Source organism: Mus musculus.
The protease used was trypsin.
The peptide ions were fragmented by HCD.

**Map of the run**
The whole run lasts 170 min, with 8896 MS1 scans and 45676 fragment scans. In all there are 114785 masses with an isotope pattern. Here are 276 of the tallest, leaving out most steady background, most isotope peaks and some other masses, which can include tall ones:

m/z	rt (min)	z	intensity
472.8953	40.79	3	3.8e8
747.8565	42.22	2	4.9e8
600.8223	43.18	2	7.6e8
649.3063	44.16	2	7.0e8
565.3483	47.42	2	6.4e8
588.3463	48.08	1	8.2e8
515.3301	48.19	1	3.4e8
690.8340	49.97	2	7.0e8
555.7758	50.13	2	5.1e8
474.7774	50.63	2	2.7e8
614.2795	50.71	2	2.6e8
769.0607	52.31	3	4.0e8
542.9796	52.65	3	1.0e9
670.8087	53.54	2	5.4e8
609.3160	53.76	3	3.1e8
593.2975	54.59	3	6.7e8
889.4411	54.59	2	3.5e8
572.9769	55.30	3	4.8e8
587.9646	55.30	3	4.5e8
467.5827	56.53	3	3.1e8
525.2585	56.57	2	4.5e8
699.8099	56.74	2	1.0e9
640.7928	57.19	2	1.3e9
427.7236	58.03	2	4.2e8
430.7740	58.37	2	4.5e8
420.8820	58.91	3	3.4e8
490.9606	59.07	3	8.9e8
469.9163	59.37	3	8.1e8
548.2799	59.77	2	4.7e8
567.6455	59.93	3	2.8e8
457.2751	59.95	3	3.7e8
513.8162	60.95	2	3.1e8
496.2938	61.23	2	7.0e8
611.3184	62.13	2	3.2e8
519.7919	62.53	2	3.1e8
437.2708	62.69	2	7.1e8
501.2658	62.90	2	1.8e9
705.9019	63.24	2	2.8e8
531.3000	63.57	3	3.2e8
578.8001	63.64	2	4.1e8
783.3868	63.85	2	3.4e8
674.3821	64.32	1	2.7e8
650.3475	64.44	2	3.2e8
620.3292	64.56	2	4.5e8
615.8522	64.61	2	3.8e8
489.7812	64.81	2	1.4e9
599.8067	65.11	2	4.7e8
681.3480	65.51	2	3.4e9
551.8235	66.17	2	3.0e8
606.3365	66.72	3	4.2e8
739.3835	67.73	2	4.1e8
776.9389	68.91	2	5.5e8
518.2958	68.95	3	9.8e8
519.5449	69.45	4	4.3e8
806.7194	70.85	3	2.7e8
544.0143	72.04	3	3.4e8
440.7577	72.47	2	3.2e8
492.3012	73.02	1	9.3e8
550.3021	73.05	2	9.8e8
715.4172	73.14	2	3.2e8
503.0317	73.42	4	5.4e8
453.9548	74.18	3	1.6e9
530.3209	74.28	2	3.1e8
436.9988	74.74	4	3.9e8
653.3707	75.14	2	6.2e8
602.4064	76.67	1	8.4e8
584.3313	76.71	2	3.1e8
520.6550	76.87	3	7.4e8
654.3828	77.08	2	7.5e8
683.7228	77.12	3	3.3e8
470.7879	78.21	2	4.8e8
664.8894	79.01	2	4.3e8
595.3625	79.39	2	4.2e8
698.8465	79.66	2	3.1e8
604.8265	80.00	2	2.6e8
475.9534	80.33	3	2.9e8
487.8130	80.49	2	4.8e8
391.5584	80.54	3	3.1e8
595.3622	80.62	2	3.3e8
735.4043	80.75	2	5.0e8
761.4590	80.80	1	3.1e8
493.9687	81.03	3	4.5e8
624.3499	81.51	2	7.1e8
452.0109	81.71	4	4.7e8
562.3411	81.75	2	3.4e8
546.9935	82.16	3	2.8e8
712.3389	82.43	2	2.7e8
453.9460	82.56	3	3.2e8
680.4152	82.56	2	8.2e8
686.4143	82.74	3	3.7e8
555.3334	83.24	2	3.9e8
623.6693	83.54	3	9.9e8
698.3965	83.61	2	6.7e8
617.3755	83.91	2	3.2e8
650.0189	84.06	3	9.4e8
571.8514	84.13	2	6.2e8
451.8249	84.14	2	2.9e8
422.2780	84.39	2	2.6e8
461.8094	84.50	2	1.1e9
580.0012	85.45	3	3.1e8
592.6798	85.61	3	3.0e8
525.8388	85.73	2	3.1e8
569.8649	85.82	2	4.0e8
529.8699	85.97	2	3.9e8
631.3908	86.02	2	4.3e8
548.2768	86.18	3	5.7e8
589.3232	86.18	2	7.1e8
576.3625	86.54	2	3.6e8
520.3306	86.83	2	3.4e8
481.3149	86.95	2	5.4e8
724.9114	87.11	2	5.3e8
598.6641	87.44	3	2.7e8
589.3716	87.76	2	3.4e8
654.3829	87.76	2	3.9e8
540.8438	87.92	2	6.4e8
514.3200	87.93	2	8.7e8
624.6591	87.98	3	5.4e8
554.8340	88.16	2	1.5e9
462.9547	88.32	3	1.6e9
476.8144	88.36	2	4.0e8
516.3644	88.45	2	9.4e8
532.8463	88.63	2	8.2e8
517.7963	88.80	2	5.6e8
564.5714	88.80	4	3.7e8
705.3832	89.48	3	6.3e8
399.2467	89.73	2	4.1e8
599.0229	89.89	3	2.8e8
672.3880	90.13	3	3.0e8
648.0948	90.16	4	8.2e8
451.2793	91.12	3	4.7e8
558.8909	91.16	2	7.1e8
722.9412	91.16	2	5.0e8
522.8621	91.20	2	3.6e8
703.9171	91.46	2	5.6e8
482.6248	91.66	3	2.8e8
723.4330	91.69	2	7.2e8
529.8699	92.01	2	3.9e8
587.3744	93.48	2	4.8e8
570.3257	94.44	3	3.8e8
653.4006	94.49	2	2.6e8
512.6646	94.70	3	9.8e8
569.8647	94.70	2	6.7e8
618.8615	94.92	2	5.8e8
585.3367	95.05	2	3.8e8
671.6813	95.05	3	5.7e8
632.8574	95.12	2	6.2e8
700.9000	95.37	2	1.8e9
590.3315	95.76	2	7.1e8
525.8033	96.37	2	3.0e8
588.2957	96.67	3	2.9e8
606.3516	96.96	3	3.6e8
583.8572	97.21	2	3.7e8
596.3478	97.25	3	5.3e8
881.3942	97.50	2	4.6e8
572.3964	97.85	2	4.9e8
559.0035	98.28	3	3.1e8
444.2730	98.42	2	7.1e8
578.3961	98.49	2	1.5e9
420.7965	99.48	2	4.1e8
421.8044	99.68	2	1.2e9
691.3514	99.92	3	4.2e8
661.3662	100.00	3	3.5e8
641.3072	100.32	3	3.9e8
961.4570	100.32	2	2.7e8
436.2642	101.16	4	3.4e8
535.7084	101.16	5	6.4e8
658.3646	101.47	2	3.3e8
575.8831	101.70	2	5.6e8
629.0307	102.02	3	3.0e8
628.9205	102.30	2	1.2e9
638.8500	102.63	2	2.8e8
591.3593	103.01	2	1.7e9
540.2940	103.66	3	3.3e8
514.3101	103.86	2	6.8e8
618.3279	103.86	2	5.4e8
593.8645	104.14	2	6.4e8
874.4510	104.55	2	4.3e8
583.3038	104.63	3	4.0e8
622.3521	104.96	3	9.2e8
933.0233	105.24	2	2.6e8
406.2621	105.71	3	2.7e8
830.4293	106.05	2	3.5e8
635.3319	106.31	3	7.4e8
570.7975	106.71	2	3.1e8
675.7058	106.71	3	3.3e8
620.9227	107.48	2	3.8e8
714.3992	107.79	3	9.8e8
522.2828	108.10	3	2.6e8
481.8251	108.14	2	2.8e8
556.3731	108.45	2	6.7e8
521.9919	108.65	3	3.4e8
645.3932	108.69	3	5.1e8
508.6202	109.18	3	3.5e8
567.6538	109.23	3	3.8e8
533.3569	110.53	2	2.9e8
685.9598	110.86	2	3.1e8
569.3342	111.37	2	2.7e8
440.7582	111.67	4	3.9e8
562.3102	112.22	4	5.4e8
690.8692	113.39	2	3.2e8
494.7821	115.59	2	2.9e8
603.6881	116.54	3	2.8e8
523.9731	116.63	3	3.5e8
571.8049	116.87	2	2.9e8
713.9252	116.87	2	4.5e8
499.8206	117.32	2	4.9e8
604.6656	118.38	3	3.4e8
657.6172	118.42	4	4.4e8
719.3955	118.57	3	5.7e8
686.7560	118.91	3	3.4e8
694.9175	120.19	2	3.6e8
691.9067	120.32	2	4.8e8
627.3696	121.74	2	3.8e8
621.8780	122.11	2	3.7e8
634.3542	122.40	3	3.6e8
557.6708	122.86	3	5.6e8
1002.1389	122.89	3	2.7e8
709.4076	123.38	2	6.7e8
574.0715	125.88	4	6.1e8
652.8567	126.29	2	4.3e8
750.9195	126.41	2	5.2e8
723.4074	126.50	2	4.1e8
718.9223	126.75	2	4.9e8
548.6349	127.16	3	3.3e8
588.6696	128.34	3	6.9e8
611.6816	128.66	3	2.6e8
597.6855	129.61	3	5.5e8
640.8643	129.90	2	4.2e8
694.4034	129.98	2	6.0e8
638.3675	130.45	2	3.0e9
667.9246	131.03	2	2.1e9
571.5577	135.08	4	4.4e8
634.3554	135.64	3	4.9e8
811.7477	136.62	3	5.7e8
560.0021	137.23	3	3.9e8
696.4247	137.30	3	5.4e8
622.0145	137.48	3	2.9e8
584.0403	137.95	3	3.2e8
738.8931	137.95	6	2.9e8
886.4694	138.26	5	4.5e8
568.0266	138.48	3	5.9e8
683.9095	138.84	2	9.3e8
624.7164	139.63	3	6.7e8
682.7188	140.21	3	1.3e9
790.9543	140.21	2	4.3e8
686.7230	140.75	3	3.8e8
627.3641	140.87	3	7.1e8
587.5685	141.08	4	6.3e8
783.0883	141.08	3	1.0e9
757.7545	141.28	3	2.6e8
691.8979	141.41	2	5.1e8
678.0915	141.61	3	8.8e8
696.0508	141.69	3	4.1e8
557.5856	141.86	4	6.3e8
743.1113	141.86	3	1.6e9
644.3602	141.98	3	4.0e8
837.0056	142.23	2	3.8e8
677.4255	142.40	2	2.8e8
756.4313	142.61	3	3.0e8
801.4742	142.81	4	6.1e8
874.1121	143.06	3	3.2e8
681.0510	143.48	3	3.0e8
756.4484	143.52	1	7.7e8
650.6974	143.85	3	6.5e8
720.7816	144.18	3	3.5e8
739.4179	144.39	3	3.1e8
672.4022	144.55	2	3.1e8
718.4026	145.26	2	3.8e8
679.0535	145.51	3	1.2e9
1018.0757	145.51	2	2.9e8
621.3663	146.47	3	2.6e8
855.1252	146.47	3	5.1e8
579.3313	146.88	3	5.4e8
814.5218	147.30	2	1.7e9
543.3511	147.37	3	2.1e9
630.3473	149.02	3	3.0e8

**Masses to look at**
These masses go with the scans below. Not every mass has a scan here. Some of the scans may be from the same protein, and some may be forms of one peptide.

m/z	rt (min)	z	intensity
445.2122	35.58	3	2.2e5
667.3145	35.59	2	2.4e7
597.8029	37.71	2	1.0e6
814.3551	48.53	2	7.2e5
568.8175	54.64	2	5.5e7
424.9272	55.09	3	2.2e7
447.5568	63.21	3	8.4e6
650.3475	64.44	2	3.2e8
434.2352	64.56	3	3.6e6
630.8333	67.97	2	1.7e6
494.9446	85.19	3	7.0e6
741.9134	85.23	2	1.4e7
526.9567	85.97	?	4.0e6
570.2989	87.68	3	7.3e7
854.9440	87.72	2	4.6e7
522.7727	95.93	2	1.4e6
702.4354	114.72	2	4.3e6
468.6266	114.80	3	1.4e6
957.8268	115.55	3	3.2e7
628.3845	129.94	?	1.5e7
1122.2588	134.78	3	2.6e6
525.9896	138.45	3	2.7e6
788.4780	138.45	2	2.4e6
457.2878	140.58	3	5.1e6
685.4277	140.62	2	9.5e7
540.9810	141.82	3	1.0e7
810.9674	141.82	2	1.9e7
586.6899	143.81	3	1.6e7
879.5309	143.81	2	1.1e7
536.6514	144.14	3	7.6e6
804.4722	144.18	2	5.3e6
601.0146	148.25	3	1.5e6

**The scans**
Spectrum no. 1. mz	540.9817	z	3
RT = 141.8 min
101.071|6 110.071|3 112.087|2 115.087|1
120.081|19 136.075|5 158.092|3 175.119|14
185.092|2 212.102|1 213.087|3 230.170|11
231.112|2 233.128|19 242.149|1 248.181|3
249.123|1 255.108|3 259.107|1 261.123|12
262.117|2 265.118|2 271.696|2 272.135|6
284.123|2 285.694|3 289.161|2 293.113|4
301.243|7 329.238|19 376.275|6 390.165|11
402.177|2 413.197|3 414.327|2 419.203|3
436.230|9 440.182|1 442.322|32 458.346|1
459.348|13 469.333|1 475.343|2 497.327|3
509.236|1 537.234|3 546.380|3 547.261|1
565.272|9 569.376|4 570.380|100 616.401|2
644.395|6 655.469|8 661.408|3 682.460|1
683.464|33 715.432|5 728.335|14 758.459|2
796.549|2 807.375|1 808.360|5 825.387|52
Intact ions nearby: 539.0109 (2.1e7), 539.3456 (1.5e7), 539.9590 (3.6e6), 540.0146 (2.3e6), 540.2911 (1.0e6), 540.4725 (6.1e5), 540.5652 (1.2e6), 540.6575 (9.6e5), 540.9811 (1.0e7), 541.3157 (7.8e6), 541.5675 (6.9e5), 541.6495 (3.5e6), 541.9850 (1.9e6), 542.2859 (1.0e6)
Fragment ions: y1 +R 175.119; y2 +N 289.161; y3 +F 436.230; y4 +E 565.272; y5 +Y 728.335; y6 +P 825.387; y6²⁺ 413.197; b1 +(tmt)-V 329.238; b2 +L 442.322; b3 +Q 570.380; b4 +I 683.464; b5 +I 796.549; y1-NH3 158.092; y2-NH3 272.135; y3-NH3 419.203; y4-H2O 547.261; y6-H2O 807.375; y6-NH3 808.360; a1 301.243; a2 414.327; a4 655.469; internal-PY-CO 233.128; internal-LQ 242.149; internal-PY 261.123; internal-FN 262.117; internal-YE-CO 265.118; internal-YE 293.113; internal-PYE 390.165; internal-YEF 440.182; internal-PYEF 537.234; imm Q 101.071; imm R-NH3 112.087; imm F 120.081; imm Y 136.075; tag ion 230.170
Possible peptides:
* (tmt)-VLQIIPYEFNR	0.99
From: Receptor-type tyrosine-protein phosphatase alpha (Ptpra, P18052)

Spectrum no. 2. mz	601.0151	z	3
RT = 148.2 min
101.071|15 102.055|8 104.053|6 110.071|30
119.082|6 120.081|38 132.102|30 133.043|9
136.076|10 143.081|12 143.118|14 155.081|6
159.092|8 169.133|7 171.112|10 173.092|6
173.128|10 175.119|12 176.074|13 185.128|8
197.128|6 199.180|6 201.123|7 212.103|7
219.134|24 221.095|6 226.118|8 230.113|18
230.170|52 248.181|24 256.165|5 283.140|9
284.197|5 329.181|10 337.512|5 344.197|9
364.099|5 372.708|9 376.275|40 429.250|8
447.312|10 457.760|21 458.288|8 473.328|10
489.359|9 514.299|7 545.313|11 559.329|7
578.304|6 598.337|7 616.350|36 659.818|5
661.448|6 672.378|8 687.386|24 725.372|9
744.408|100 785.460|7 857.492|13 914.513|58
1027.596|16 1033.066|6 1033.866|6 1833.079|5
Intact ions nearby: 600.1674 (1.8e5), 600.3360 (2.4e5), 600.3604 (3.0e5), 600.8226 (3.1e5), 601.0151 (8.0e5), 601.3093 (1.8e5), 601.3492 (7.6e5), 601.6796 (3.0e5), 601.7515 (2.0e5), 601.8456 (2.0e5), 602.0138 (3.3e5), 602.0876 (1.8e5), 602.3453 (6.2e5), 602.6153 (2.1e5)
Fragment ions: y1 +L 132.102; y2 +S 219.134; b3 +(tmt)-DLS 545.313; b4 +A 616.350; b5 +A 687.386; b6 +G 744.408; b7 +I 857.492; b8 +G 914.513; b9 +L 1027.596; y2-H2O 201.123; y3-H2O 329.181; b4-H2O 598.337; internal-SAA-H2O 212.103; internal-SAA 230.113; internal-LAA 256.165; internal-IGL 284.197; imm Q 101.071; tag ion 230.170
Possible peptides:
* (tmt)-DLSAAGIGLLAAATQSL	0.99
From: Matrin-3 (Matr3, Q8K310)

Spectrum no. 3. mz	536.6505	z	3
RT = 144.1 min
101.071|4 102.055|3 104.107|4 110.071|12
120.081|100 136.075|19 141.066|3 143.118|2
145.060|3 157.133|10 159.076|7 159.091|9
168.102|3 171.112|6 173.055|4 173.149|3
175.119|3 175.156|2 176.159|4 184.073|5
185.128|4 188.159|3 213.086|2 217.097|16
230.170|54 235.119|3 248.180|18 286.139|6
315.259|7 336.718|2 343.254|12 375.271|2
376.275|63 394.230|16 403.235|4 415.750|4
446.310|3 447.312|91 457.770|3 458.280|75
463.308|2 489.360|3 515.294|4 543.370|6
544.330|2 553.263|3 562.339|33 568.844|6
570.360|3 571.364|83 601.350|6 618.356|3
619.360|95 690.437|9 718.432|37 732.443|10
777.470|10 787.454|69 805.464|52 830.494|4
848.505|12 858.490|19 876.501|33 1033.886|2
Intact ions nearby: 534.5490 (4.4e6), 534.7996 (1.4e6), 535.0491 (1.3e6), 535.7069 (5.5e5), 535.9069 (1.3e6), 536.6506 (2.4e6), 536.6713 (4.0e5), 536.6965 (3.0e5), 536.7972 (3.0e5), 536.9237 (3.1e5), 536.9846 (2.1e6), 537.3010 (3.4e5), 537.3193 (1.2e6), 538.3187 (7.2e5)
Fragment ions: y1 +K(tmt) 376.275; y2 +A 447.312; y3 +D 562.339; y4 +G 619.360; y5 +L 732.443; b1 +(tmt)-L 343.254; b2 +D 458.280; b3 +L 571.364; b4 +F 718.432; b5 +S 805.464; b6 +A 876.501; y3-H2O 544.330; y4-H2O 601.350; b5-H2O 787.454; b6-H2O 858.490; a1 315.259; a3 543.370; a4 690.437; a5 777.470; a6 848.505; internal-SA-H2O 141.066; internal-LG-CO 143.118; internal-GD-CO 145.060; internal-AL-CO 157.133; internal-SA 159.076; internal-LG 171.112; internal-GD 173.055; internal-AL 185.128; internal-LGD 286.139; imm F 120.081; tag ion 230.170
Possible peptides:
* (tmt)-LDLFSALGDAK(tmt)	0.99
From: Macoilin (Maco1, Q7TQE6)

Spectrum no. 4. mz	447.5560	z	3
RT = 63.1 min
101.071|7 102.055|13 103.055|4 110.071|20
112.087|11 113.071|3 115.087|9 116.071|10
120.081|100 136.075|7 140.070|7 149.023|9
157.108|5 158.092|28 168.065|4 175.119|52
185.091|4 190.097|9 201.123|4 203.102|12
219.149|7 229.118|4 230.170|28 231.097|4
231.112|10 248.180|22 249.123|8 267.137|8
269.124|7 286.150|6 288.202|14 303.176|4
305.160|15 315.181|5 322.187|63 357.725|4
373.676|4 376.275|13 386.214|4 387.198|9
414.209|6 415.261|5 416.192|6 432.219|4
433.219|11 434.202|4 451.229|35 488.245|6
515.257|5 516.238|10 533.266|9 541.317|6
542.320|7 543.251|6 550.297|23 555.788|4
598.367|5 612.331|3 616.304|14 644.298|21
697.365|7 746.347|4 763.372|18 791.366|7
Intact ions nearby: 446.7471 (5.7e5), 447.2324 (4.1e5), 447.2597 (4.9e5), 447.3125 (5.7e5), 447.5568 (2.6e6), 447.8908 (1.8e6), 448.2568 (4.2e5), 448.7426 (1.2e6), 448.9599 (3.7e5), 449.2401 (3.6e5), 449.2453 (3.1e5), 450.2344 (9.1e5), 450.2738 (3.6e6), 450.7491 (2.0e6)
Fragment ions: none
Possible peptides: no peptide assigned

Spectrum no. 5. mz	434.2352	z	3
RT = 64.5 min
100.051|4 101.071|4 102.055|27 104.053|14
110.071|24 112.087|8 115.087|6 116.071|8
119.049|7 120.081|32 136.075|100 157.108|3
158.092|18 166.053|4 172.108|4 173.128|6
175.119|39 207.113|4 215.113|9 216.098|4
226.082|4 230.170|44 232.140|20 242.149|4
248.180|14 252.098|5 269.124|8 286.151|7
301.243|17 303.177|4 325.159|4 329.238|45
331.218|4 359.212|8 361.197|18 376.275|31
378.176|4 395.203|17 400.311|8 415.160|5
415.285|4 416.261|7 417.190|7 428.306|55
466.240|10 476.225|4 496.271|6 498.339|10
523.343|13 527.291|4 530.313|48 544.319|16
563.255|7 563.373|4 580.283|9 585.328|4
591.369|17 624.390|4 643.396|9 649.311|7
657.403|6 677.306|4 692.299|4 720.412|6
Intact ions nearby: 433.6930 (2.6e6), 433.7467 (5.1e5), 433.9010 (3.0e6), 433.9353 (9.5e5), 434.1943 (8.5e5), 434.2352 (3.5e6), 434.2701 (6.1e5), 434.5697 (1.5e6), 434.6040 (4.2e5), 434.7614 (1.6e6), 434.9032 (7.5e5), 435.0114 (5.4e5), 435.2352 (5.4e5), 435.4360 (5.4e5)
Fragment ions: y1 +R 175.119; y2 +G 232.140; y3 +Y 395.203; y4 +A 466.240; y5 +N 580.283; b1 +(tmt)-V 329.238; b2 +V 428.306; b3 +Y 591.369; b4 +E 720.412; y1-H2O 157.108; y1-NH3 158.092; y2-NH3 215.113; y3-NH3 378.176; y5-NH3 563.255; y6-NH3 692.299; a1 301.243; a2 400.311; a3 563.373; imm E 102.055; imm R-NH3 112.087; imm Y 136.075; tag ion 230.170
Possible peptides:
* (tmt)-VVYENAYGR isolated at M+1	0.99
From: Thioredoxin reductase 1, cytoplasmic (Txnrd1, Q9JMH6)

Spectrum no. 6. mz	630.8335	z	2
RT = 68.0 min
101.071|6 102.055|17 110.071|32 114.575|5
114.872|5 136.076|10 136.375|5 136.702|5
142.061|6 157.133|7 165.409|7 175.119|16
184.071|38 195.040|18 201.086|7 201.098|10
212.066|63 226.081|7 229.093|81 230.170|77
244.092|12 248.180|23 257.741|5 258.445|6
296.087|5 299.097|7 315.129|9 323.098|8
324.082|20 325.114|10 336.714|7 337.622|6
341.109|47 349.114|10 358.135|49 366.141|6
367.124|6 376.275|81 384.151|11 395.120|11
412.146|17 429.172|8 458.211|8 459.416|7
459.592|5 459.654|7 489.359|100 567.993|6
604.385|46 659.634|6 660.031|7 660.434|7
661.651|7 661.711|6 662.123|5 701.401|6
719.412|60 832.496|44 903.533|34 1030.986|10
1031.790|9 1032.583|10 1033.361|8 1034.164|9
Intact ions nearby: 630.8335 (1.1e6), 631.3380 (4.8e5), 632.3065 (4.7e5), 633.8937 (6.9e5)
Fragment ions: y1 +K(tmt) 376.275; y2 +L 489.359; y3 +D 604.385; y4 +D 719.412; y5 +L 832.496; y6 +A 903.533; y7 +E 1032.583; b2 +NN 229.093; b3 +E 358.135; b4 +A 429.172; y4-H2O 701.401; b2-NH3 212.066; b3-NH3 341.109; b4-NH3 412.146; a2 201.098; internal-EA 201.086; internal-NE-H2O 226.081; internal-NE 244.092; internal-NEA 315.129; imm E 102.055; tag ion 230.170
Possible peptides:
* NNEALDDLK(tmt)	0.99
From: Endoplasmic reticulum junction formation protein lunapark (Lnpk, Q7TQ95)

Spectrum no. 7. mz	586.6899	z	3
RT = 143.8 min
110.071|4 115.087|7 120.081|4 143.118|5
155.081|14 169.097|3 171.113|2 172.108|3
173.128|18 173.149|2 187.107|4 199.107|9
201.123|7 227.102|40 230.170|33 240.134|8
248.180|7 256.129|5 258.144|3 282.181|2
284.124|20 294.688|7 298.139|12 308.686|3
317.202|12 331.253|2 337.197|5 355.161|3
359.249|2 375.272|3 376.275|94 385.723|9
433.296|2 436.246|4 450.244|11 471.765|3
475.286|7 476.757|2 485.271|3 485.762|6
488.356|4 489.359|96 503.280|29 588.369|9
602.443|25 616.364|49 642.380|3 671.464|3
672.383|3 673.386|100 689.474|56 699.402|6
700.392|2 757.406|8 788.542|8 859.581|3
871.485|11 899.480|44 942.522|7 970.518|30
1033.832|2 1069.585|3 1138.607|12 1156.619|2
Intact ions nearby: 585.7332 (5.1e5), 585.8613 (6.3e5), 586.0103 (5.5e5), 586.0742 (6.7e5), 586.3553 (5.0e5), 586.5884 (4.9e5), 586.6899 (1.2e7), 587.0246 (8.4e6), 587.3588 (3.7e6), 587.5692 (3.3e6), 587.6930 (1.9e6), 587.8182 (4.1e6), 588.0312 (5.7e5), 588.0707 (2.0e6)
Fragment ions: y1 +K(tmt) 376.275; y2 +L 489.359; y3 +L 602.443; y4 +S 689.474; y5 +V 788.542; y6 +A 859.581; b1 +(tmt)-S 317.202; b2 +W 503.280; b3 +L 616.364; b4 +G 673.386; b6 +PE 899.480; b7 +A 970.518; b8 +V 1069.585; b9 +S 1156.619; y1-NH3 359.249; y4-H2O 671.464; b2-H2O 485.271; b9-H2O 1138.607; a2 475.286; a3 588.369; a6 871.485; a7 942.522; internal-LG-CO 143.118; internal-GP 155.081; internal-VS-H2O 169.097; internal-LG 171.113; internal-SL-CO 173.128; internal-VS 187.107; internal-PE-CO 199.107; internal-SL 201.123; internal-PE 227.102; internal-AVS-H2O 240.134; internal-AVS 258.144; internal-GPE 284.124; internal-PEA 298.139; internal-GPEA 355.161; tag ion 230.170
Possible peptides:
* (tmt)-SWLGPEAVSLLK(tmt)	0.99
From: Motile sperm domain-containing protein 2 (Mospd2, Q9CWP6)

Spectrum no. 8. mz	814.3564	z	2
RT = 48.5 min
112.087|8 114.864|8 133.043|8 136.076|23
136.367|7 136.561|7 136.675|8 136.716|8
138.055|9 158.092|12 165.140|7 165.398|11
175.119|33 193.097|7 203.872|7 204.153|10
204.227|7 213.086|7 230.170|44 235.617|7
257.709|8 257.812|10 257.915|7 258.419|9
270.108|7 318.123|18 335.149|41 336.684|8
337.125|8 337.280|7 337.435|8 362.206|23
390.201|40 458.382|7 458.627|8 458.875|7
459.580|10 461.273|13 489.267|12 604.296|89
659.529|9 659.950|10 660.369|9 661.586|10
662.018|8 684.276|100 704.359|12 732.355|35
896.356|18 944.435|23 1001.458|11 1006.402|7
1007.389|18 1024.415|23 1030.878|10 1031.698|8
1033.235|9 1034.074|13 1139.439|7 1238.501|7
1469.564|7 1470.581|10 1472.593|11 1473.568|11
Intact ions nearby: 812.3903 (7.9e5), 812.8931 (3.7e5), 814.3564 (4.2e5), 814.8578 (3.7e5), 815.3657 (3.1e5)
Fragment ions: y1 +R 175.119; y2 +C(cam) 335.149; y5 +GYE 684.276; y7 +PD 896.356; y8 +Q 1024.415; y9 +D 1139.439; y10 +V 1238.501; b1 +(tmt)-C(cam) 390.201; b2 +V 489.267; b3 +D 604.296; b4 +Q 732.355; b6 +PD 944.435; b7 +G 1001.458; y1-NH3 158.092; y2-NH3 318.123; y8-H2O 1006.402; y8-NH3 1007.389; a1 362.206; a2 461.273; a4 704.359; internal-PD 213.086; internal-PDG 270.108; imm R-NH3 112.087; imm C(cam) 133.043; imm Y 136.076; tag ion 230.170
Possible peptides:
* (tmt)-C(cam)VDQPDGYEC(cam)R	0.99
From: Neurogenic locus notch homolog protein 3 (Notch3, Q61982)

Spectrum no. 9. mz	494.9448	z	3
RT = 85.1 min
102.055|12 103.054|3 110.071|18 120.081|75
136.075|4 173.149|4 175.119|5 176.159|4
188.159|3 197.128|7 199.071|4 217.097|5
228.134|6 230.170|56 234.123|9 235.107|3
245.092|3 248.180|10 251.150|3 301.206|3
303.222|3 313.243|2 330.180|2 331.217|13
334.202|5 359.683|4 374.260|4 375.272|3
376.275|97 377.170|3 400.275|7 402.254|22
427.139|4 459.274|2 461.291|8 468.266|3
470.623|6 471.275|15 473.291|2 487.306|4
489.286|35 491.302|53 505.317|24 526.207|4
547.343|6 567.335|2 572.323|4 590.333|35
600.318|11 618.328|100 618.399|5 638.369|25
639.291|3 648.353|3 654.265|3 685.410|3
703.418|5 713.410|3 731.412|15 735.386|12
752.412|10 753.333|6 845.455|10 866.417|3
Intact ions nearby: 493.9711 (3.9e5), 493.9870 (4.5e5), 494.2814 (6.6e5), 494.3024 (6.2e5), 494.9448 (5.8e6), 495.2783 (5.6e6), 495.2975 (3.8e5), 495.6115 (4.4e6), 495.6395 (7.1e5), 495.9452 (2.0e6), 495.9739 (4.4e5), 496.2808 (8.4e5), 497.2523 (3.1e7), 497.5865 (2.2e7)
Fragment ions: y1 +K(tmt) 376.275; y2 +D 491.302; y3 +F 638.369; y4 +N 752.412; b1 +(tmt)-T 331.217; b2 +A 402.254; b3 +S 489.286; b4 +E 618.328; b5 +I 731.412; b6 +N 845.455; y2-H2O 473.291; y4-NH3 735.386; b3-H2O 471.275; b4-H2O 600.318; a1 303.222; a2 374.260; a3 461.291; a4 590.333; a5 703.418; internal-IN 228.134; imm E 102.055; imm F 120.081; tag ion 230.170
Possible peptides:
* (tmt)-TASEINFDK(tmt)	0.99
From: Mitogen-activated protein kinase kinase kinase kinase 5 (Map4k5, Q8BPM2)

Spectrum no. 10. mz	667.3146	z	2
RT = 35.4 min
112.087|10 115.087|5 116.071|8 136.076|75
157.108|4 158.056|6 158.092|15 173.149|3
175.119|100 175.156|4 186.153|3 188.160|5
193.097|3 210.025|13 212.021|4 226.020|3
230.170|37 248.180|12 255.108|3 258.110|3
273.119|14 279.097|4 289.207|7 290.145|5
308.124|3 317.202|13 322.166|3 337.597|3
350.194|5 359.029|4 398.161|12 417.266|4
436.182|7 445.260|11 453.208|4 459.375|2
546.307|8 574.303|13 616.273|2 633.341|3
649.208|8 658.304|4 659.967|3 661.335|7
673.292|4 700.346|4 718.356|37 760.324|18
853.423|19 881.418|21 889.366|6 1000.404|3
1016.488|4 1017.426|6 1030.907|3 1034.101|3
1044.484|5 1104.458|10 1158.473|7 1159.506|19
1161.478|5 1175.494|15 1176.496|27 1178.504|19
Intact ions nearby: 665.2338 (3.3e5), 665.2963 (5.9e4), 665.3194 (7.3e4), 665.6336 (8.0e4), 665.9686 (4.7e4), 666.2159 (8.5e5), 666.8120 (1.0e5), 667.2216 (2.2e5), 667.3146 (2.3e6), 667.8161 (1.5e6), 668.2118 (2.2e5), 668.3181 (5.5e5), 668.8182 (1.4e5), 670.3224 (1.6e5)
Fragment ions: y1 +R 175.119; y2 +D 290.145; y3 +Y 453.208; y4 +Y 616.273; y5 +G 673.292; y6 +S 760.324; y7 +E 889.366; y8 +Q 1017.426; b1 +(tmt)-S 317.202; b2 +Q 445.260; b3 +E 574.303; b4 +S 661.335; b5 +G 718.356; b6 +Y 881.418; b7 +Y 1044.484; b8 +D 1159.506; y1-H2O 157.108; y1-NH3 158.092; y2-NH3 273.119; y3-NH3 436.182; y8-NH3 1000.404; b5-H2O 700.346; a1 289.207; a2 417.266; a3 546.307; a4 633.341; a6 853.423; a7 1016.488; p-H2O²⁺ 658.304; internal-QE 258.110; internal-YD 279.097; internal-SGY 308.124; imm R-NH3 112.087; imm Y 136.076; tag ion 230.170
Possible peptides:
* (tmt)-SQESGYYDR	0.99
From: Matrin-3 (Matr3, Q8K310)

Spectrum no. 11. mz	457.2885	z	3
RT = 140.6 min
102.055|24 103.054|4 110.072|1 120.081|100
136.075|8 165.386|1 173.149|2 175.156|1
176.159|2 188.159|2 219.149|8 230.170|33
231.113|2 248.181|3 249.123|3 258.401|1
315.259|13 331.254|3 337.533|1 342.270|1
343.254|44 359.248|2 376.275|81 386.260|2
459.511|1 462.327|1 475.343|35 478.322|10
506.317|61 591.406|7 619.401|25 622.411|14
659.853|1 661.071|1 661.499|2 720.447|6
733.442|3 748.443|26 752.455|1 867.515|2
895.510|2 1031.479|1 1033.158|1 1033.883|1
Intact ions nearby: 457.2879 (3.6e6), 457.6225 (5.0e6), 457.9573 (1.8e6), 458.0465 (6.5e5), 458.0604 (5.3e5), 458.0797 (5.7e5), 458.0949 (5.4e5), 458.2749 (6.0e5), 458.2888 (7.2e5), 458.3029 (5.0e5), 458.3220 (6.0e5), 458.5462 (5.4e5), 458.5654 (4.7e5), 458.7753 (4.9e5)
Fragment ions: y1 +K(tmt) 376.275; y2 +V 475.343; y3 +F 622.411; b1 +(tmt)-L 343.254; b2 +Y 506.317; b3 +I 619.401; b4 +E 748.443; b5 +F 895.510; y1-NH3 359.248; y4-H2O 733.442; a1 315.259; a2 478.322; a3 591.406; a4 720.447; a5 867.515; imm E 102.055; imm F 120.081; imm Y 136.075; tag ion 230.170
Possible peptides:
* (tmt)-LYIEFVK(tmt)	0.99
From: Malectin (Mlec, Q6ZQI3)

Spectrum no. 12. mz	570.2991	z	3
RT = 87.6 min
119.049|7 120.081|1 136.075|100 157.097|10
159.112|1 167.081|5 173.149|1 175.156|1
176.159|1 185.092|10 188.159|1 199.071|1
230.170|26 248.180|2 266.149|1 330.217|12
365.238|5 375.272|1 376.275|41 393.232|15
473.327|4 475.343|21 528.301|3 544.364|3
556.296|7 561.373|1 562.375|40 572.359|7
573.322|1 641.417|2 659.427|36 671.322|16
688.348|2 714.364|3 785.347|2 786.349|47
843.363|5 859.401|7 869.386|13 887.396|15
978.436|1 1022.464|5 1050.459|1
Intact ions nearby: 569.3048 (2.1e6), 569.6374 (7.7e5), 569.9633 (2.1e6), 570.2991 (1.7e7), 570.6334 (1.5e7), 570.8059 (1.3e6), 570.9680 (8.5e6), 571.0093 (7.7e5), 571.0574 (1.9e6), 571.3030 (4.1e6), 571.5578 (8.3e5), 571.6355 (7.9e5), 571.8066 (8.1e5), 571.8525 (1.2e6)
Fragment ions: y1 +K(tmt) 376.275; y2 +V 475.343; y3 +S 562.375; y4 +P 659.427; y4²⁺ 330.217; b1 +(tmt)-Y 393.232; b2 +Y 556.296; b3 +D 671.322; b4 +D 786.349; b5 +T 887.396; b6 +Y 1050.459; y3-H2O 544.364; y4-H2O 641.417; b5-H2O 869.386; a1 365.238; a2 528.301; a5 859.401; a6 1022.464; internal-PS-CO 157.097; internal-PS-H2O 167.081; internal-PS 185.092; imm Y 136.075; tag ion 230.170
Possible peptides:
* (tmt)-YYDDTYPSVK(tmt)	0.99
From: Coatomer subunit zeta-1 (Copz1, P61924)

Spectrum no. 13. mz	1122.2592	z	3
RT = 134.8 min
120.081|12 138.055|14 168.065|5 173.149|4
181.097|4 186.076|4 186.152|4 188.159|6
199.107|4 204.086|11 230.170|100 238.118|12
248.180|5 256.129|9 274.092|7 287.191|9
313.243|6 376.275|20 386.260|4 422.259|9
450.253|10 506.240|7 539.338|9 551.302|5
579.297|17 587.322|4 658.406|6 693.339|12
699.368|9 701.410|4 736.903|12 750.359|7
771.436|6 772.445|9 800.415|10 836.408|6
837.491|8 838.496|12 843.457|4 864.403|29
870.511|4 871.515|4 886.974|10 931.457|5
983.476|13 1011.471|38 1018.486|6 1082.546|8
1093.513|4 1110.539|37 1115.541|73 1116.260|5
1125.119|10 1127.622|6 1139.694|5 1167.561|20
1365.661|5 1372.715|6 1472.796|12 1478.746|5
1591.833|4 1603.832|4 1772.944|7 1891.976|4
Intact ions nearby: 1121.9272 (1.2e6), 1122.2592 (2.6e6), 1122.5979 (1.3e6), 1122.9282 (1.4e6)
Fragment ions: y1 +K(tmt) 376.275; y2 +Y 539.338; y3 +C(cam) 699.368; y4 +T 800.415; y5 +M 931.457; y6 +S 1018.486; y7 +P 1115.541; y8 +K(tmt) 1472.796; y8²⁺ 736.903; y10²⁺ +NV 843.457; y11 +S 1772.944; y11²⁺ 886.974; y16²⁺ 1127.622; b1 +(tmt)-G 287.191; b2 +Y 450.253; b3 +E 579.297; b4 +N 693.339; b5 +G 750.359; b6 +N 864.403; b7 +F 1011.471; b8 +V 1110.539; b9 +G 1167.561; b11 +PT 1365.661; b12 +I 1478.746; b13 +I 1591.833; b16 +SNV 1891.976; b17²⁺ +K(tmt) 1125.119; b8-NH3 1093.513; a2 422.259; a3 551.302; a6 836.408; a7 983.476; a8 1082.546; p-NH3³⁺ 1116.260; internal-PT-H2O 181.097; internal-PT 199.107; internal-GPT-H2O 238.118; internal-GPT 256.129; internal-SNVK(tmt) 658.406; imm F 120.081; tag ion 230.170
Possible peptides:
* (tmt)-GYENGNFVGPTIISNVK(tmt)PSMTC(cam)YK(tmt) isolated at M+1	0.99
From: Methylmalonate-semialdehyde/malonate-semialdehyde dehydrogenase [acylating], mitochondrial (Aldh6a1, Q9EQ20)

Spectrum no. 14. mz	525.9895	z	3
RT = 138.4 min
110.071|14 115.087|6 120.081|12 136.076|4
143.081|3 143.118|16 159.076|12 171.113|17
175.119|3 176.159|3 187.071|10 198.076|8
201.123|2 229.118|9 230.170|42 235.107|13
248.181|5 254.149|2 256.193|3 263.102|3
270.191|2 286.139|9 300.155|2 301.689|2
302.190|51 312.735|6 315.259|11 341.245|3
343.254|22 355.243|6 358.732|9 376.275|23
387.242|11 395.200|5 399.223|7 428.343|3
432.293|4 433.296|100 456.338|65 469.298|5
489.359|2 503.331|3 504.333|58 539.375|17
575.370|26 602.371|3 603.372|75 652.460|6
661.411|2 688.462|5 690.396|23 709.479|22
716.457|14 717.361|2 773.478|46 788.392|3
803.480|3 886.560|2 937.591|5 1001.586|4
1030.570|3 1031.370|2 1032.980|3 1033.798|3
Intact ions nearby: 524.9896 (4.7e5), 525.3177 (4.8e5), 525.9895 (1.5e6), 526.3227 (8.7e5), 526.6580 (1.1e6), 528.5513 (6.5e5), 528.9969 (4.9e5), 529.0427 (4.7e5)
Fragment ions: y1 +K(tmt) 376.275; y2 +G 433.296; y3 +A 504.333; y4 +A 575.370; y5 +D 690.396; y6 +L 803.480; b1 +(tmt)-I 343.254; b2 +L 456.338; b3 +M(ox) 603.372; b4 +L 716.457; b5 +G 773.478; b6 +L 886.560; b7 +D 1001.586; b3-CH4SO 539.375; b4-CH4SO 652.460; b5-CH4SO 709.479; b7-CH4SO 937.591; a1 315.259; a2 428.343; a4 688.462; internal-AA-CO 115.087; internal-AA 143.081; internal-LG-CO 143.118; internal-DA-CO 159.076; internal-LG 171.113; internal-DA 187.071; internal-LD-CO 201.123; internal-LD 229.118; internal-GLD 286.139; internal-LDA 300.155; internal-LGLD 399.223; tag ion 230.170
Possible peptides:
* (tmt)-ILM(ox)LGLDAAGK(tmt)	0.99
From: ADP-ribosylation factor 6 (Arf6, P62331)

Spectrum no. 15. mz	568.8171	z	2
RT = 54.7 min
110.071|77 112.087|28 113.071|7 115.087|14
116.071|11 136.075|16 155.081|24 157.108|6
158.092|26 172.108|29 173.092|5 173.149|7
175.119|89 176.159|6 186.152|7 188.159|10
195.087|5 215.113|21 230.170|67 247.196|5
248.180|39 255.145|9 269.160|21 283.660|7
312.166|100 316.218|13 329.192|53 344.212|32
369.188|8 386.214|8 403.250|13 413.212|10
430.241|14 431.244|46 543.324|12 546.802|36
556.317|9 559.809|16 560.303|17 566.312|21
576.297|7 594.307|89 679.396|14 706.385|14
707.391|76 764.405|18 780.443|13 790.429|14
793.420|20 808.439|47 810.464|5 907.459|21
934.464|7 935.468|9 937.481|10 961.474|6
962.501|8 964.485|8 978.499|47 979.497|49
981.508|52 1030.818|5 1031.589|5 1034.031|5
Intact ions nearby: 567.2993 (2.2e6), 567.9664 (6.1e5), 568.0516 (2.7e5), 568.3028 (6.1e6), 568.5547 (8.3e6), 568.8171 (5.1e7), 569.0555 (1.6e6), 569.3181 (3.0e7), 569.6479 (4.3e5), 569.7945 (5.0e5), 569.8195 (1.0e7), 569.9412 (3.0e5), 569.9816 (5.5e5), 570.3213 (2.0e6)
Fragment ions: y1 +R 175.119; y3 +PG 329.192; y4 +T 430.241; y5 +L 543.324; y6 +Y 706.385; y7 +S 793.420; b1 +(tmt)-N 344.212; b2 +S 431.244; b3 +Y 594.307; b4 +L 707.391; b5 +T 808.439; y1-H2O 157.108; y1-NH3 158.092; y2-NH3 215.113; y3-NH3 312.166; y4-NH3 413.212; b3-H2O 576.297; b5-H2O 790.429; a1 316.218; a2 403.250; a3 566.312; a4 679.396; a5 780.443; p-H2O²⁺ 559.809; p-NH3²⁺ 560.303; internal-PG 155.081; imm R-NH3 112.087; imm Y 136.075; tag ion 230.170
Possible peptides:
* (tmt)-NSYLTPGR	0.99
From: Protein CTLA-2-alpha (Ctla2a, P12399) (or a close relative)

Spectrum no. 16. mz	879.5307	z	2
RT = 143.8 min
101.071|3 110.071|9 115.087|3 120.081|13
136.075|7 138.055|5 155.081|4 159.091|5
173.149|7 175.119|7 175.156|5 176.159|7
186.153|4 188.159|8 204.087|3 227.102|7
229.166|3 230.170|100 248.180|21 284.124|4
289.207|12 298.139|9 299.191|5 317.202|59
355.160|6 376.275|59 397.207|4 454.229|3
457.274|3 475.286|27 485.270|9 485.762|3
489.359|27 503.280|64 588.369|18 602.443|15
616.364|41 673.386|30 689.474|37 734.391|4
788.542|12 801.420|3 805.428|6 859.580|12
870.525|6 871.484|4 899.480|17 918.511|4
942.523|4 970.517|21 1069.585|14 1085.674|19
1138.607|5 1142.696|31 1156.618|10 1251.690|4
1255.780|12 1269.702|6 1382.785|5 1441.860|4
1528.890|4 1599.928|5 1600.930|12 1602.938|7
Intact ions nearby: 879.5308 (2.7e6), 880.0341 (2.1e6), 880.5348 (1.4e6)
The same neutral mass as scan 7, at another charge and at about the same time. The peaks in common include scan 7's b8, b9, y1, y2, y3, y4, y5 and y6.
Fragment ions: y1 +K(tmt) 376.275; y2 +L 489.359; y3 +L 602.443; y4 +S 689.474; y5 +V 788.542; y6 +A 859.580; y8 +PE 1085.674; y9 +G 1142.696; y10 +L 1255.780; y11 +W 1441.860; b1 +(tmt)-S 317.202; b2 +W 503.280; b3 +L 616.364; b4 +G 673.386; b6 +PE 899.480; b7 +A 970.517; b8 +V 1069.585; b9 +S 1156.618; b10 +L 1269.702; b11 +L 1382.785; b2-H2O 485.270; b9-H2O 1138.607; b10-H2O 1251.690; a1 289.207; a2 475.286; a3 588.369; a6 871.484; a7 942.523; p-H2O²⁺ 870.525; internal-GP 155.081; internal-PE 227.102; internal-GPE 284.124; internal-PEA 298.139; internal-GPEA 355.160; internal-LGPE 397.207; imm W 159.091; tag ion 230.170
Possible peptides:
* (tmt)-SWLGPEAVSLLK(tmt)	0.99
From: Motile sperm domain-containing protein 2 (Mospd2, Q9CWP6)

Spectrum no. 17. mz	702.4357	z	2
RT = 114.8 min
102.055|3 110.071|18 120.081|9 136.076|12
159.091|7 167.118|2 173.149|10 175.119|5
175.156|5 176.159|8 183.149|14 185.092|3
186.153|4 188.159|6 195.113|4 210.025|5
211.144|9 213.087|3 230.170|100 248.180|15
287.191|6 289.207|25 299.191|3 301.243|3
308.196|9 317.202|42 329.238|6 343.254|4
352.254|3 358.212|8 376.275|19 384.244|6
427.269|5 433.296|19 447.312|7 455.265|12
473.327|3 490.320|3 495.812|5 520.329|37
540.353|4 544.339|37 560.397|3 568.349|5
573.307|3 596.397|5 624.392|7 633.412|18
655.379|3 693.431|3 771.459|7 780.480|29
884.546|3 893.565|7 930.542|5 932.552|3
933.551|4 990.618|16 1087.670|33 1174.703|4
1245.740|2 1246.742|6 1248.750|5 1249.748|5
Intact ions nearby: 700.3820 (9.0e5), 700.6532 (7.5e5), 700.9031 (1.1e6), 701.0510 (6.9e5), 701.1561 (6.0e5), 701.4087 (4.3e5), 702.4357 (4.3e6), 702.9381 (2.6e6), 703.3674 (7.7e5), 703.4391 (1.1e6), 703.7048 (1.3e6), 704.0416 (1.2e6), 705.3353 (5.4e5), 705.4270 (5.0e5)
Fragment ions: y1 +K(tmt) 376.275; y2 +G 433.296; y3 +S 520.329; y4 +L 633.412; y5 +F 780.480; y6 +I 893.565; y7 +P 990.618; y7²⁺ 495.812; y8 +P 1087.670; y8²⁺ 544.339; b1 +(tmt)-S 317.202; b4 +PPI 624.392; b5 +F 771.459; b6 +L 884.546; a1 289.207; a4 596.397; p-H2O²⁺ 693.431; internal-PP-CO 167.118; internal-PI-CO 183.149; internal-PP 195.113; internal-PI 211.144; internal-PPI 308.196; internal-PIF 358.212; internal-PPIF 455.265; internal-PPIFL 568.349; internal-PPIFLS 655.379; imm F 120.081; tag ion 230.170
Possible peptides:
* (tmt)-SPPIFLSGK(tmt)	0.99
From: General transcription factor II-I (Gtf2i, Q3UHU8)

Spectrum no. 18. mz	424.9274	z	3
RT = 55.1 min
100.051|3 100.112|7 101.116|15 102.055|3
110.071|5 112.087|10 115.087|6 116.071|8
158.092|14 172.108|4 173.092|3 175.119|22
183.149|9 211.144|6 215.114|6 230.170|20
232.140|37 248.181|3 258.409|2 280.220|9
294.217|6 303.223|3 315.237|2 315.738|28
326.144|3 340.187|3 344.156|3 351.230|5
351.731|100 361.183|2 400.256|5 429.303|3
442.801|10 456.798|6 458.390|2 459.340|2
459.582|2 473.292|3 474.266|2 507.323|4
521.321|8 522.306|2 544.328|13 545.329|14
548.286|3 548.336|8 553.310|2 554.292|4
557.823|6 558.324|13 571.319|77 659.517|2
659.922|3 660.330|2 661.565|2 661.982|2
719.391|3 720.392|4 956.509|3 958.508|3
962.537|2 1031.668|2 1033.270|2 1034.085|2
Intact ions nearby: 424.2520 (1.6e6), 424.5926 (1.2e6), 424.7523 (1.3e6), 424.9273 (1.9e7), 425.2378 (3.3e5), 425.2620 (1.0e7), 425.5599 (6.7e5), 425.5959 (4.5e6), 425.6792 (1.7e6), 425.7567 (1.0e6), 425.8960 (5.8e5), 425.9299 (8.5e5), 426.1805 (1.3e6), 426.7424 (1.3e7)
Fragment ions: y1 +R 175.119; y2 +G 232.140; y3 +E 361.183; y4 +L 474.266; y5 +P 571.319; b1²⁺ +(tmt)-K(tmt) 294.217; b2²⁺ +D 351.731; b3²⁺ +P 400.256; b4²⁺ +L 456.798; b5²⁺ +E 521.321; y1-NH3 158.092; y2-NH3 215.114; y3-NH3 344.156; y5-H2O 553.310; y5-NH3 554.292; internal-PL-CO 183.149; internal-PL 211.144; internal-PLE 340.187; imm E 102.055; imm R-NH3 112.087; tag ion 230.170
Possible peptides:
* (tmt)-K(tmt)DPLEGR	0.99
From: Malectin (Mlec, Q6ZQI3)

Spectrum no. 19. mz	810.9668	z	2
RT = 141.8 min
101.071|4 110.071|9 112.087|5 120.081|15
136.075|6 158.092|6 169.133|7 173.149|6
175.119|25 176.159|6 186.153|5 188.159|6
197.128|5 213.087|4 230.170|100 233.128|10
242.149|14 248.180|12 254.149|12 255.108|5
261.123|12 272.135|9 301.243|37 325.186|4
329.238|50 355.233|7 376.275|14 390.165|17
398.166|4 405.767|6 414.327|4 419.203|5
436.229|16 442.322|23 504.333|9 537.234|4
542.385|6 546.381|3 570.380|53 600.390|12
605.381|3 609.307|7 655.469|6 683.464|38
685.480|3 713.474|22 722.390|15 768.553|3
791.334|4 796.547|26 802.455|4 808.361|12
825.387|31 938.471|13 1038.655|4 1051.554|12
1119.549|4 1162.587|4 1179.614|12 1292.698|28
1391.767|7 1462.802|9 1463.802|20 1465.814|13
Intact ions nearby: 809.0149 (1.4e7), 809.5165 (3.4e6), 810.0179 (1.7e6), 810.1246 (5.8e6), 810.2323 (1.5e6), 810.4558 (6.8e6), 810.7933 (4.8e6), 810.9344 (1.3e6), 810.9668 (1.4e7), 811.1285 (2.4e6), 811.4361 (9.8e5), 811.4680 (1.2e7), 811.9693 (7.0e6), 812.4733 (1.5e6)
Same neutral mass as scan 1, at another charge and at about the same time. Shared peaks include that scan's b1, b2, b3, b4, b5, y1, y3 and y6.
Fragment ions: y1 +R 175.119; y3 +FN 436.229; y6 +PYE 825.387; y7 +I 938.471; y8 +I 1051.554; y9 +Q 1179.614; y10 +L 1292.698; b1 +(tmt)-V 329.238; b2 +L 442.322; b3 +Q 570.380; b4 +I 683.464; b5 +I 796.547; y1-NH3 158.092; y2-NH3 272.135; y3-NH3 419.203; y6-NH3 808.361; y9-NH3 1162.587; b7-H2O 1038.655; a1 301.243; a2 414.327; a3 542.385; a4 655.469; a5 768.553; p-NH3²⁺ 802.455; internal-PY-CO 233.128; internal-LQ 242.149; internal-PY 261.123; internal-LQI 355.233; internal-PYE 390.165; internal-PYEF 537.234; imm Q 101.071; imm R-NH3 112.087; imm F 120.081; imm Y 136.075; tag ion 230.170
Possible peptides:
* (tmt)-VLQIIPYEFNR	0.99
From: Receptor-type tyrosine-protein phosphatase alpha (Ptpra, P18052)
Probably mixed in: (tmt)-ISLGLPVGAVINC(cam)ADNTGAK(tmt)/3 at m/z 810.12, with y1 376.275; y3 504.333; b4 600.390; y4 605.381; b5 713.474

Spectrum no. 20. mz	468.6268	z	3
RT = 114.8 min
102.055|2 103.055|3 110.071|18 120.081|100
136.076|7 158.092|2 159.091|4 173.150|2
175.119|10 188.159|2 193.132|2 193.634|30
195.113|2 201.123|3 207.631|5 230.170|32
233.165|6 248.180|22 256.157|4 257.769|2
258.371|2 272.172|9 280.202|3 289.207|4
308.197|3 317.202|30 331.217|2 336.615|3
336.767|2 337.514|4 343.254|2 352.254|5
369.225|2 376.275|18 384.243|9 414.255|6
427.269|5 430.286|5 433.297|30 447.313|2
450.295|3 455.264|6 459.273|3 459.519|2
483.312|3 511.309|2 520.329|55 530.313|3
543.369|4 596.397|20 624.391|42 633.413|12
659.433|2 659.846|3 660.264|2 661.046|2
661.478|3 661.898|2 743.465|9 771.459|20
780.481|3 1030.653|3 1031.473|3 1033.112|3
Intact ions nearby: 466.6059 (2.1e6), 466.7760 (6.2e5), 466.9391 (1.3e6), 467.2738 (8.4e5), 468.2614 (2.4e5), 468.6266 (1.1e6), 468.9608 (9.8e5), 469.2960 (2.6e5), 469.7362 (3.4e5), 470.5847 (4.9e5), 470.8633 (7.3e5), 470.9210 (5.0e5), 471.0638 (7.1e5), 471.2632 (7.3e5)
Same neutral mass as scan 17, in a different charge state and at about the same time. The peaks in common include scan 17's b1, b4, b5, y1, y2, y3, y4 and y5.
Fragment ions: y1 +K(tmt) 376.275; y2 +G 433.297; y3 +S 520.329; y4 +L 633.413; y5 +F 780.481; b1 +(tmt)-S 317.202; b2 +P 414.255; b3 +P 511.309; b4 +I 624.391; b5 +F 771.459; a1 289.207; a3 483.312; a4 596.397; a5 743.465; internal-PP 195.113; internal-LS 201.123; internal-PPI 308.197; internal-PPIF 455.264; imm F 120.081; tag ion 230.170
Possible peptides:
* (tmt)-SPPIFLSGK(tmt)	0.99
From: General transcription factor II-I (Gtf2i, Q3UHU8)

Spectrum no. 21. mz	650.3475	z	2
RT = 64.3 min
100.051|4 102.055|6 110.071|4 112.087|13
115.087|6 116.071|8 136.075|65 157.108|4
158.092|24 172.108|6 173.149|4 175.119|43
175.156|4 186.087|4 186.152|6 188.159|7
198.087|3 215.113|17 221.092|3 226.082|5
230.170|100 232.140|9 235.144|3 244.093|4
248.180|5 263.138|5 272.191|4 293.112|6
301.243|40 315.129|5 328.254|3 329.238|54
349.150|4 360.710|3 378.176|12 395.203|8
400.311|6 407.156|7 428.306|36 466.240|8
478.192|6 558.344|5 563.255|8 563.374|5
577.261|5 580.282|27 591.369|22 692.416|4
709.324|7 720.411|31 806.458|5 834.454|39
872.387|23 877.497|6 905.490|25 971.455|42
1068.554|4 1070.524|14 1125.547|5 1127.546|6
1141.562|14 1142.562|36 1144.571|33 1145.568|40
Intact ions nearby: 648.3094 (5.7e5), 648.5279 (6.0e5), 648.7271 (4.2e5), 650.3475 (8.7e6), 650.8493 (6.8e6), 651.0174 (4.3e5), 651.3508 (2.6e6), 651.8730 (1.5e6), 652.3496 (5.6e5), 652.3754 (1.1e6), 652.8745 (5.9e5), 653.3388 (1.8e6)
Fragment ions: y1 +R 175.119; y2 +G 232.140; y3 +Y 395.203; y4 +A 466.240; y5 +N 580.282; y6 +E 709.324; y7 +Y 872.387; y8 +V 971.455; b1 +(tmt)-V 329.238; b2 +V 428.306; b3 +Y 591.369; b4 +E 720.411; b5 +N 834.454; b6 +A 905.490; b7 +Y 1068.554; y1-H2O 157.108; y1-NH3 158.092; y2-NH3 215.113; y3-NH3 378.176; y5-NH3 563.255; a1 301.243; a2 400.311; a3 563.374; a4 692.416; a5 806.458; a6 877.497; internal-NA 186.087; internal-YG 221.092; internal-EN-H2O 226.082; internal-VY-CO 235.144; internal-EN 244.093; internal-VY 263.138; internal-YE 293.112; internal-ENA 315.129; internal-NAY 349.150; internal-YEN 407.156; internal-YENA 478.192; imm E 102.055; imm R-NH3 112.087; imm Y 136.075; tag ion 230.170
Possible peptides:
* (tmt)-VVYENAYGR	0.99
From: Thioredoxin reductase 1, cytoplasmic (Txnrd1, Q9JMH6)

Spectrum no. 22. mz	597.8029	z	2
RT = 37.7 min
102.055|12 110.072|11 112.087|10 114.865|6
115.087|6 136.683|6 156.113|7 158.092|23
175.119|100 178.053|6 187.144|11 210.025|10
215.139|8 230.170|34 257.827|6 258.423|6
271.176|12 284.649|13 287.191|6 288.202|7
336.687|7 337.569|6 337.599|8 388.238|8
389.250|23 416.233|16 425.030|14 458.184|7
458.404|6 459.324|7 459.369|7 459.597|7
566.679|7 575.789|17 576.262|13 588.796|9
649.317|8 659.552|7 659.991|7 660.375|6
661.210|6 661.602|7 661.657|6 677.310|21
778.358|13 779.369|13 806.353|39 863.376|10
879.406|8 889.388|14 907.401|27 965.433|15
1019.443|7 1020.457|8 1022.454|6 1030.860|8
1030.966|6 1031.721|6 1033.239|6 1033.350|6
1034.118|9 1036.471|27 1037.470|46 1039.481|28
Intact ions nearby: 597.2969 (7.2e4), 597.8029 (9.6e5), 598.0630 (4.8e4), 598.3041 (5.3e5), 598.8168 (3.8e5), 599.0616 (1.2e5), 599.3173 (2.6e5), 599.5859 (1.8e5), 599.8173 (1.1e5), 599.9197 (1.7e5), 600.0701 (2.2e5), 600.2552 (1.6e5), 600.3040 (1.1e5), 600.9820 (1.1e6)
Fragment ions: y1 +R 175.119; y2 +L 288.202; y3 +T 389.250; y6 +C(cam)TE 779.369; b1 +(tmt)-G 287.191; b2 +E 416.233; b3 +C(cam) 576.262; b4 +T 677.310; b5 +E 806.353; b6 +T 907.401; y1-NH3 158.092; y2-NH3 271.176; b6-H2O 889.388; a2 388.238; a4 649.317; a5 778.358; a6 879.406; p-H2O²⁺ 588.796; imm E 102.055; imm R-NH3 112.087; tag ion 230.170
Possible peptides:
* (tmt)-GEC(cam)TETLR	0.99
From: Macoilin (Maco1, Q7TQE6)

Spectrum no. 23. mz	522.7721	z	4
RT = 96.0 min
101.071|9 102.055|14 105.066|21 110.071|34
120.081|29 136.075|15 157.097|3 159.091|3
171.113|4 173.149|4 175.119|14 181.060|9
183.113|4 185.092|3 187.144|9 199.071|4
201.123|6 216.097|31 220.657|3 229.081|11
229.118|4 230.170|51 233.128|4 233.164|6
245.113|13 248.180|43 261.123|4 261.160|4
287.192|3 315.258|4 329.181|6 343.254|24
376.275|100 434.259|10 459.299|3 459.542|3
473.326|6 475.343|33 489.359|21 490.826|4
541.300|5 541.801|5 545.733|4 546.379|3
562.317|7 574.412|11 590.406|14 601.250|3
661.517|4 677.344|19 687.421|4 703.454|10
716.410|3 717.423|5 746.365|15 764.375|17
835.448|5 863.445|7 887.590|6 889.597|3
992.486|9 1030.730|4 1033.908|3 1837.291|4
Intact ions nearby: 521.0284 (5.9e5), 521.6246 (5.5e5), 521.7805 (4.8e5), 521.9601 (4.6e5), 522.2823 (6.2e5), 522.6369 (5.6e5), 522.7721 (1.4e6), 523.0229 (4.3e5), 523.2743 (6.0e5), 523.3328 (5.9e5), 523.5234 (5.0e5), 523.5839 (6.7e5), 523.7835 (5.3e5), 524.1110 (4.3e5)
Fragment ions: none
Possible peptides: no reliable match

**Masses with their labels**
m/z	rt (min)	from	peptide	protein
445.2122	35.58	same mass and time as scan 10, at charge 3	(tmt)-SQESGYYDR	Matr3
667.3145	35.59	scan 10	(tmt)-SQESGYYDR	Matr3
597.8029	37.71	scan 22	(tmt)-GEC(cam)TETLR	Maco1
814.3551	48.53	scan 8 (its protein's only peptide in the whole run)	(tmt)-C(cam)VDQPDGYEC(cam)R	Notch3 (rests on one peptide)
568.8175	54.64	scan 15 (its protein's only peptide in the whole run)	(tmt)-NSYLTPGR	Ctla2a (or a close relative) (rests on one peptide)
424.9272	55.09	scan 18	(tmt)-K(tmt)DPLEGR	Mlec
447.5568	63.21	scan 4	no label	-
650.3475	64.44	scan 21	(tmt)-VVYENAYGR	Txnrd1
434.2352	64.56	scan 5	(tmt)-VVYENAYGR isolated at M+1	Txnrd1
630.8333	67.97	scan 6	NNEALDDLK(tmt)	Lnpk
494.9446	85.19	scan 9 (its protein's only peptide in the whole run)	(tmt)-TASEINFDK(tmt)	Map4k5 (rests on one peptide)
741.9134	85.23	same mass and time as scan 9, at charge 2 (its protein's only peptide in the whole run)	(tmt)-TASEINFDK(tmt)	Map4k5 (rests on one peptide)
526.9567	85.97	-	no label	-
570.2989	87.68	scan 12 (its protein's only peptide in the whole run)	(tmt)-YYDDTYPSVK(tmt)	Copz1 (rests on one peptide)
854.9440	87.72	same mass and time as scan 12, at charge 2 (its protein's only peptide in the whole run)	(tmt)-YYDDTYPSVK(tmt)	Copz1 (rests on one peptide)
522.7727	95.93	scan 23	no label	-
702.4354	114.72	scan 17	(tmt)-SPPIFLSGK(tmt)	Gtf2i
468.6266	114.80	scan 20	(tmt)-SPPIFLSGK(tmt)	Gtf2i
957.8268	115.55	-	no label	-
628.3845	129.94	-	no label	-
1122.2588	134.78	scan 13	(tmt)-GYENGNFVGPTIISNVK(tmt)PSMTC(cam)YK(tmt) isolated at M+1	Aldh6a1
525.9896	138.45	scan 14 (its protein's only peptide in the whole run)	(tmt)-ILM(ox)LGLDAAGK(tmt)	Arf6 (rests on one peptide)
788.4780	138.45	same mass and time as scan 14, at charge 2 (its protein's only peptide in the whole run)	(tmt)-ILM(ox)LGLDAAGK(tmt)	Arf6 (rests on one peptide)
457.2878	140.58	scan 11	(tmt)-LYIEFVK(tmt)	Mlec
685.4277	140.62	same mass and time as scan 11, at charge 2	(tmt)-LYIEFVK(tmt)	Mlec
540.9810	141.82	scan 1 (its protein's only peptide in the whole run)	(tmt)-VLQIIPYEFNR	Ptpra (rests on one peptide)
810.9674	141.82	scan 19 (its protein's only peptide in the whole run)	(tmt)-VLQIIPYEFNR	Ptpra (rests on one peptide)
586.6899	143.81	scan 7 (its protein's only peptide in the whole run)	(tmt)-SWLGPEAVSLLK(tmt)	Mospd2 (rests on one peptide)
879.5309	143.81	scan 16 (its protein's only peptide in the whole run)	(tmt)-SWLGPEAVSLLK(tmt)	Mospd2 (rests on one peptide)
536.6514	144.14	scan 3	(tmt)-LDLFSALGDAK(tmt)	Maco1
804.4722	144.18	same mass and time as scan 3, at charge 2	(tmt)-LDLFSALGDAK(tmt)	Maco1
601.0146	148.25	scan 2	(tmt)-DLSAAGIGLLAAATQSL	Matr3

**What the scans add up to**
- Scans 2 and 10: 2 peptides of Matrin-3 (Matr3, Q8K310). These scans cover residues 20-36 and 208-216 of its 846 residues.
- Scans 3 and 22: 2 peptides of Macoilin (Maco1, Q7TQE6). These scans cover residues 500-507 and 580-590 of its 664 residues.
- Scans 11 and 18: 2 peptides of Malectin (Mlec, Q6ZQI3). These scans cover residues 68-74 and 190-196 of its 291 residues.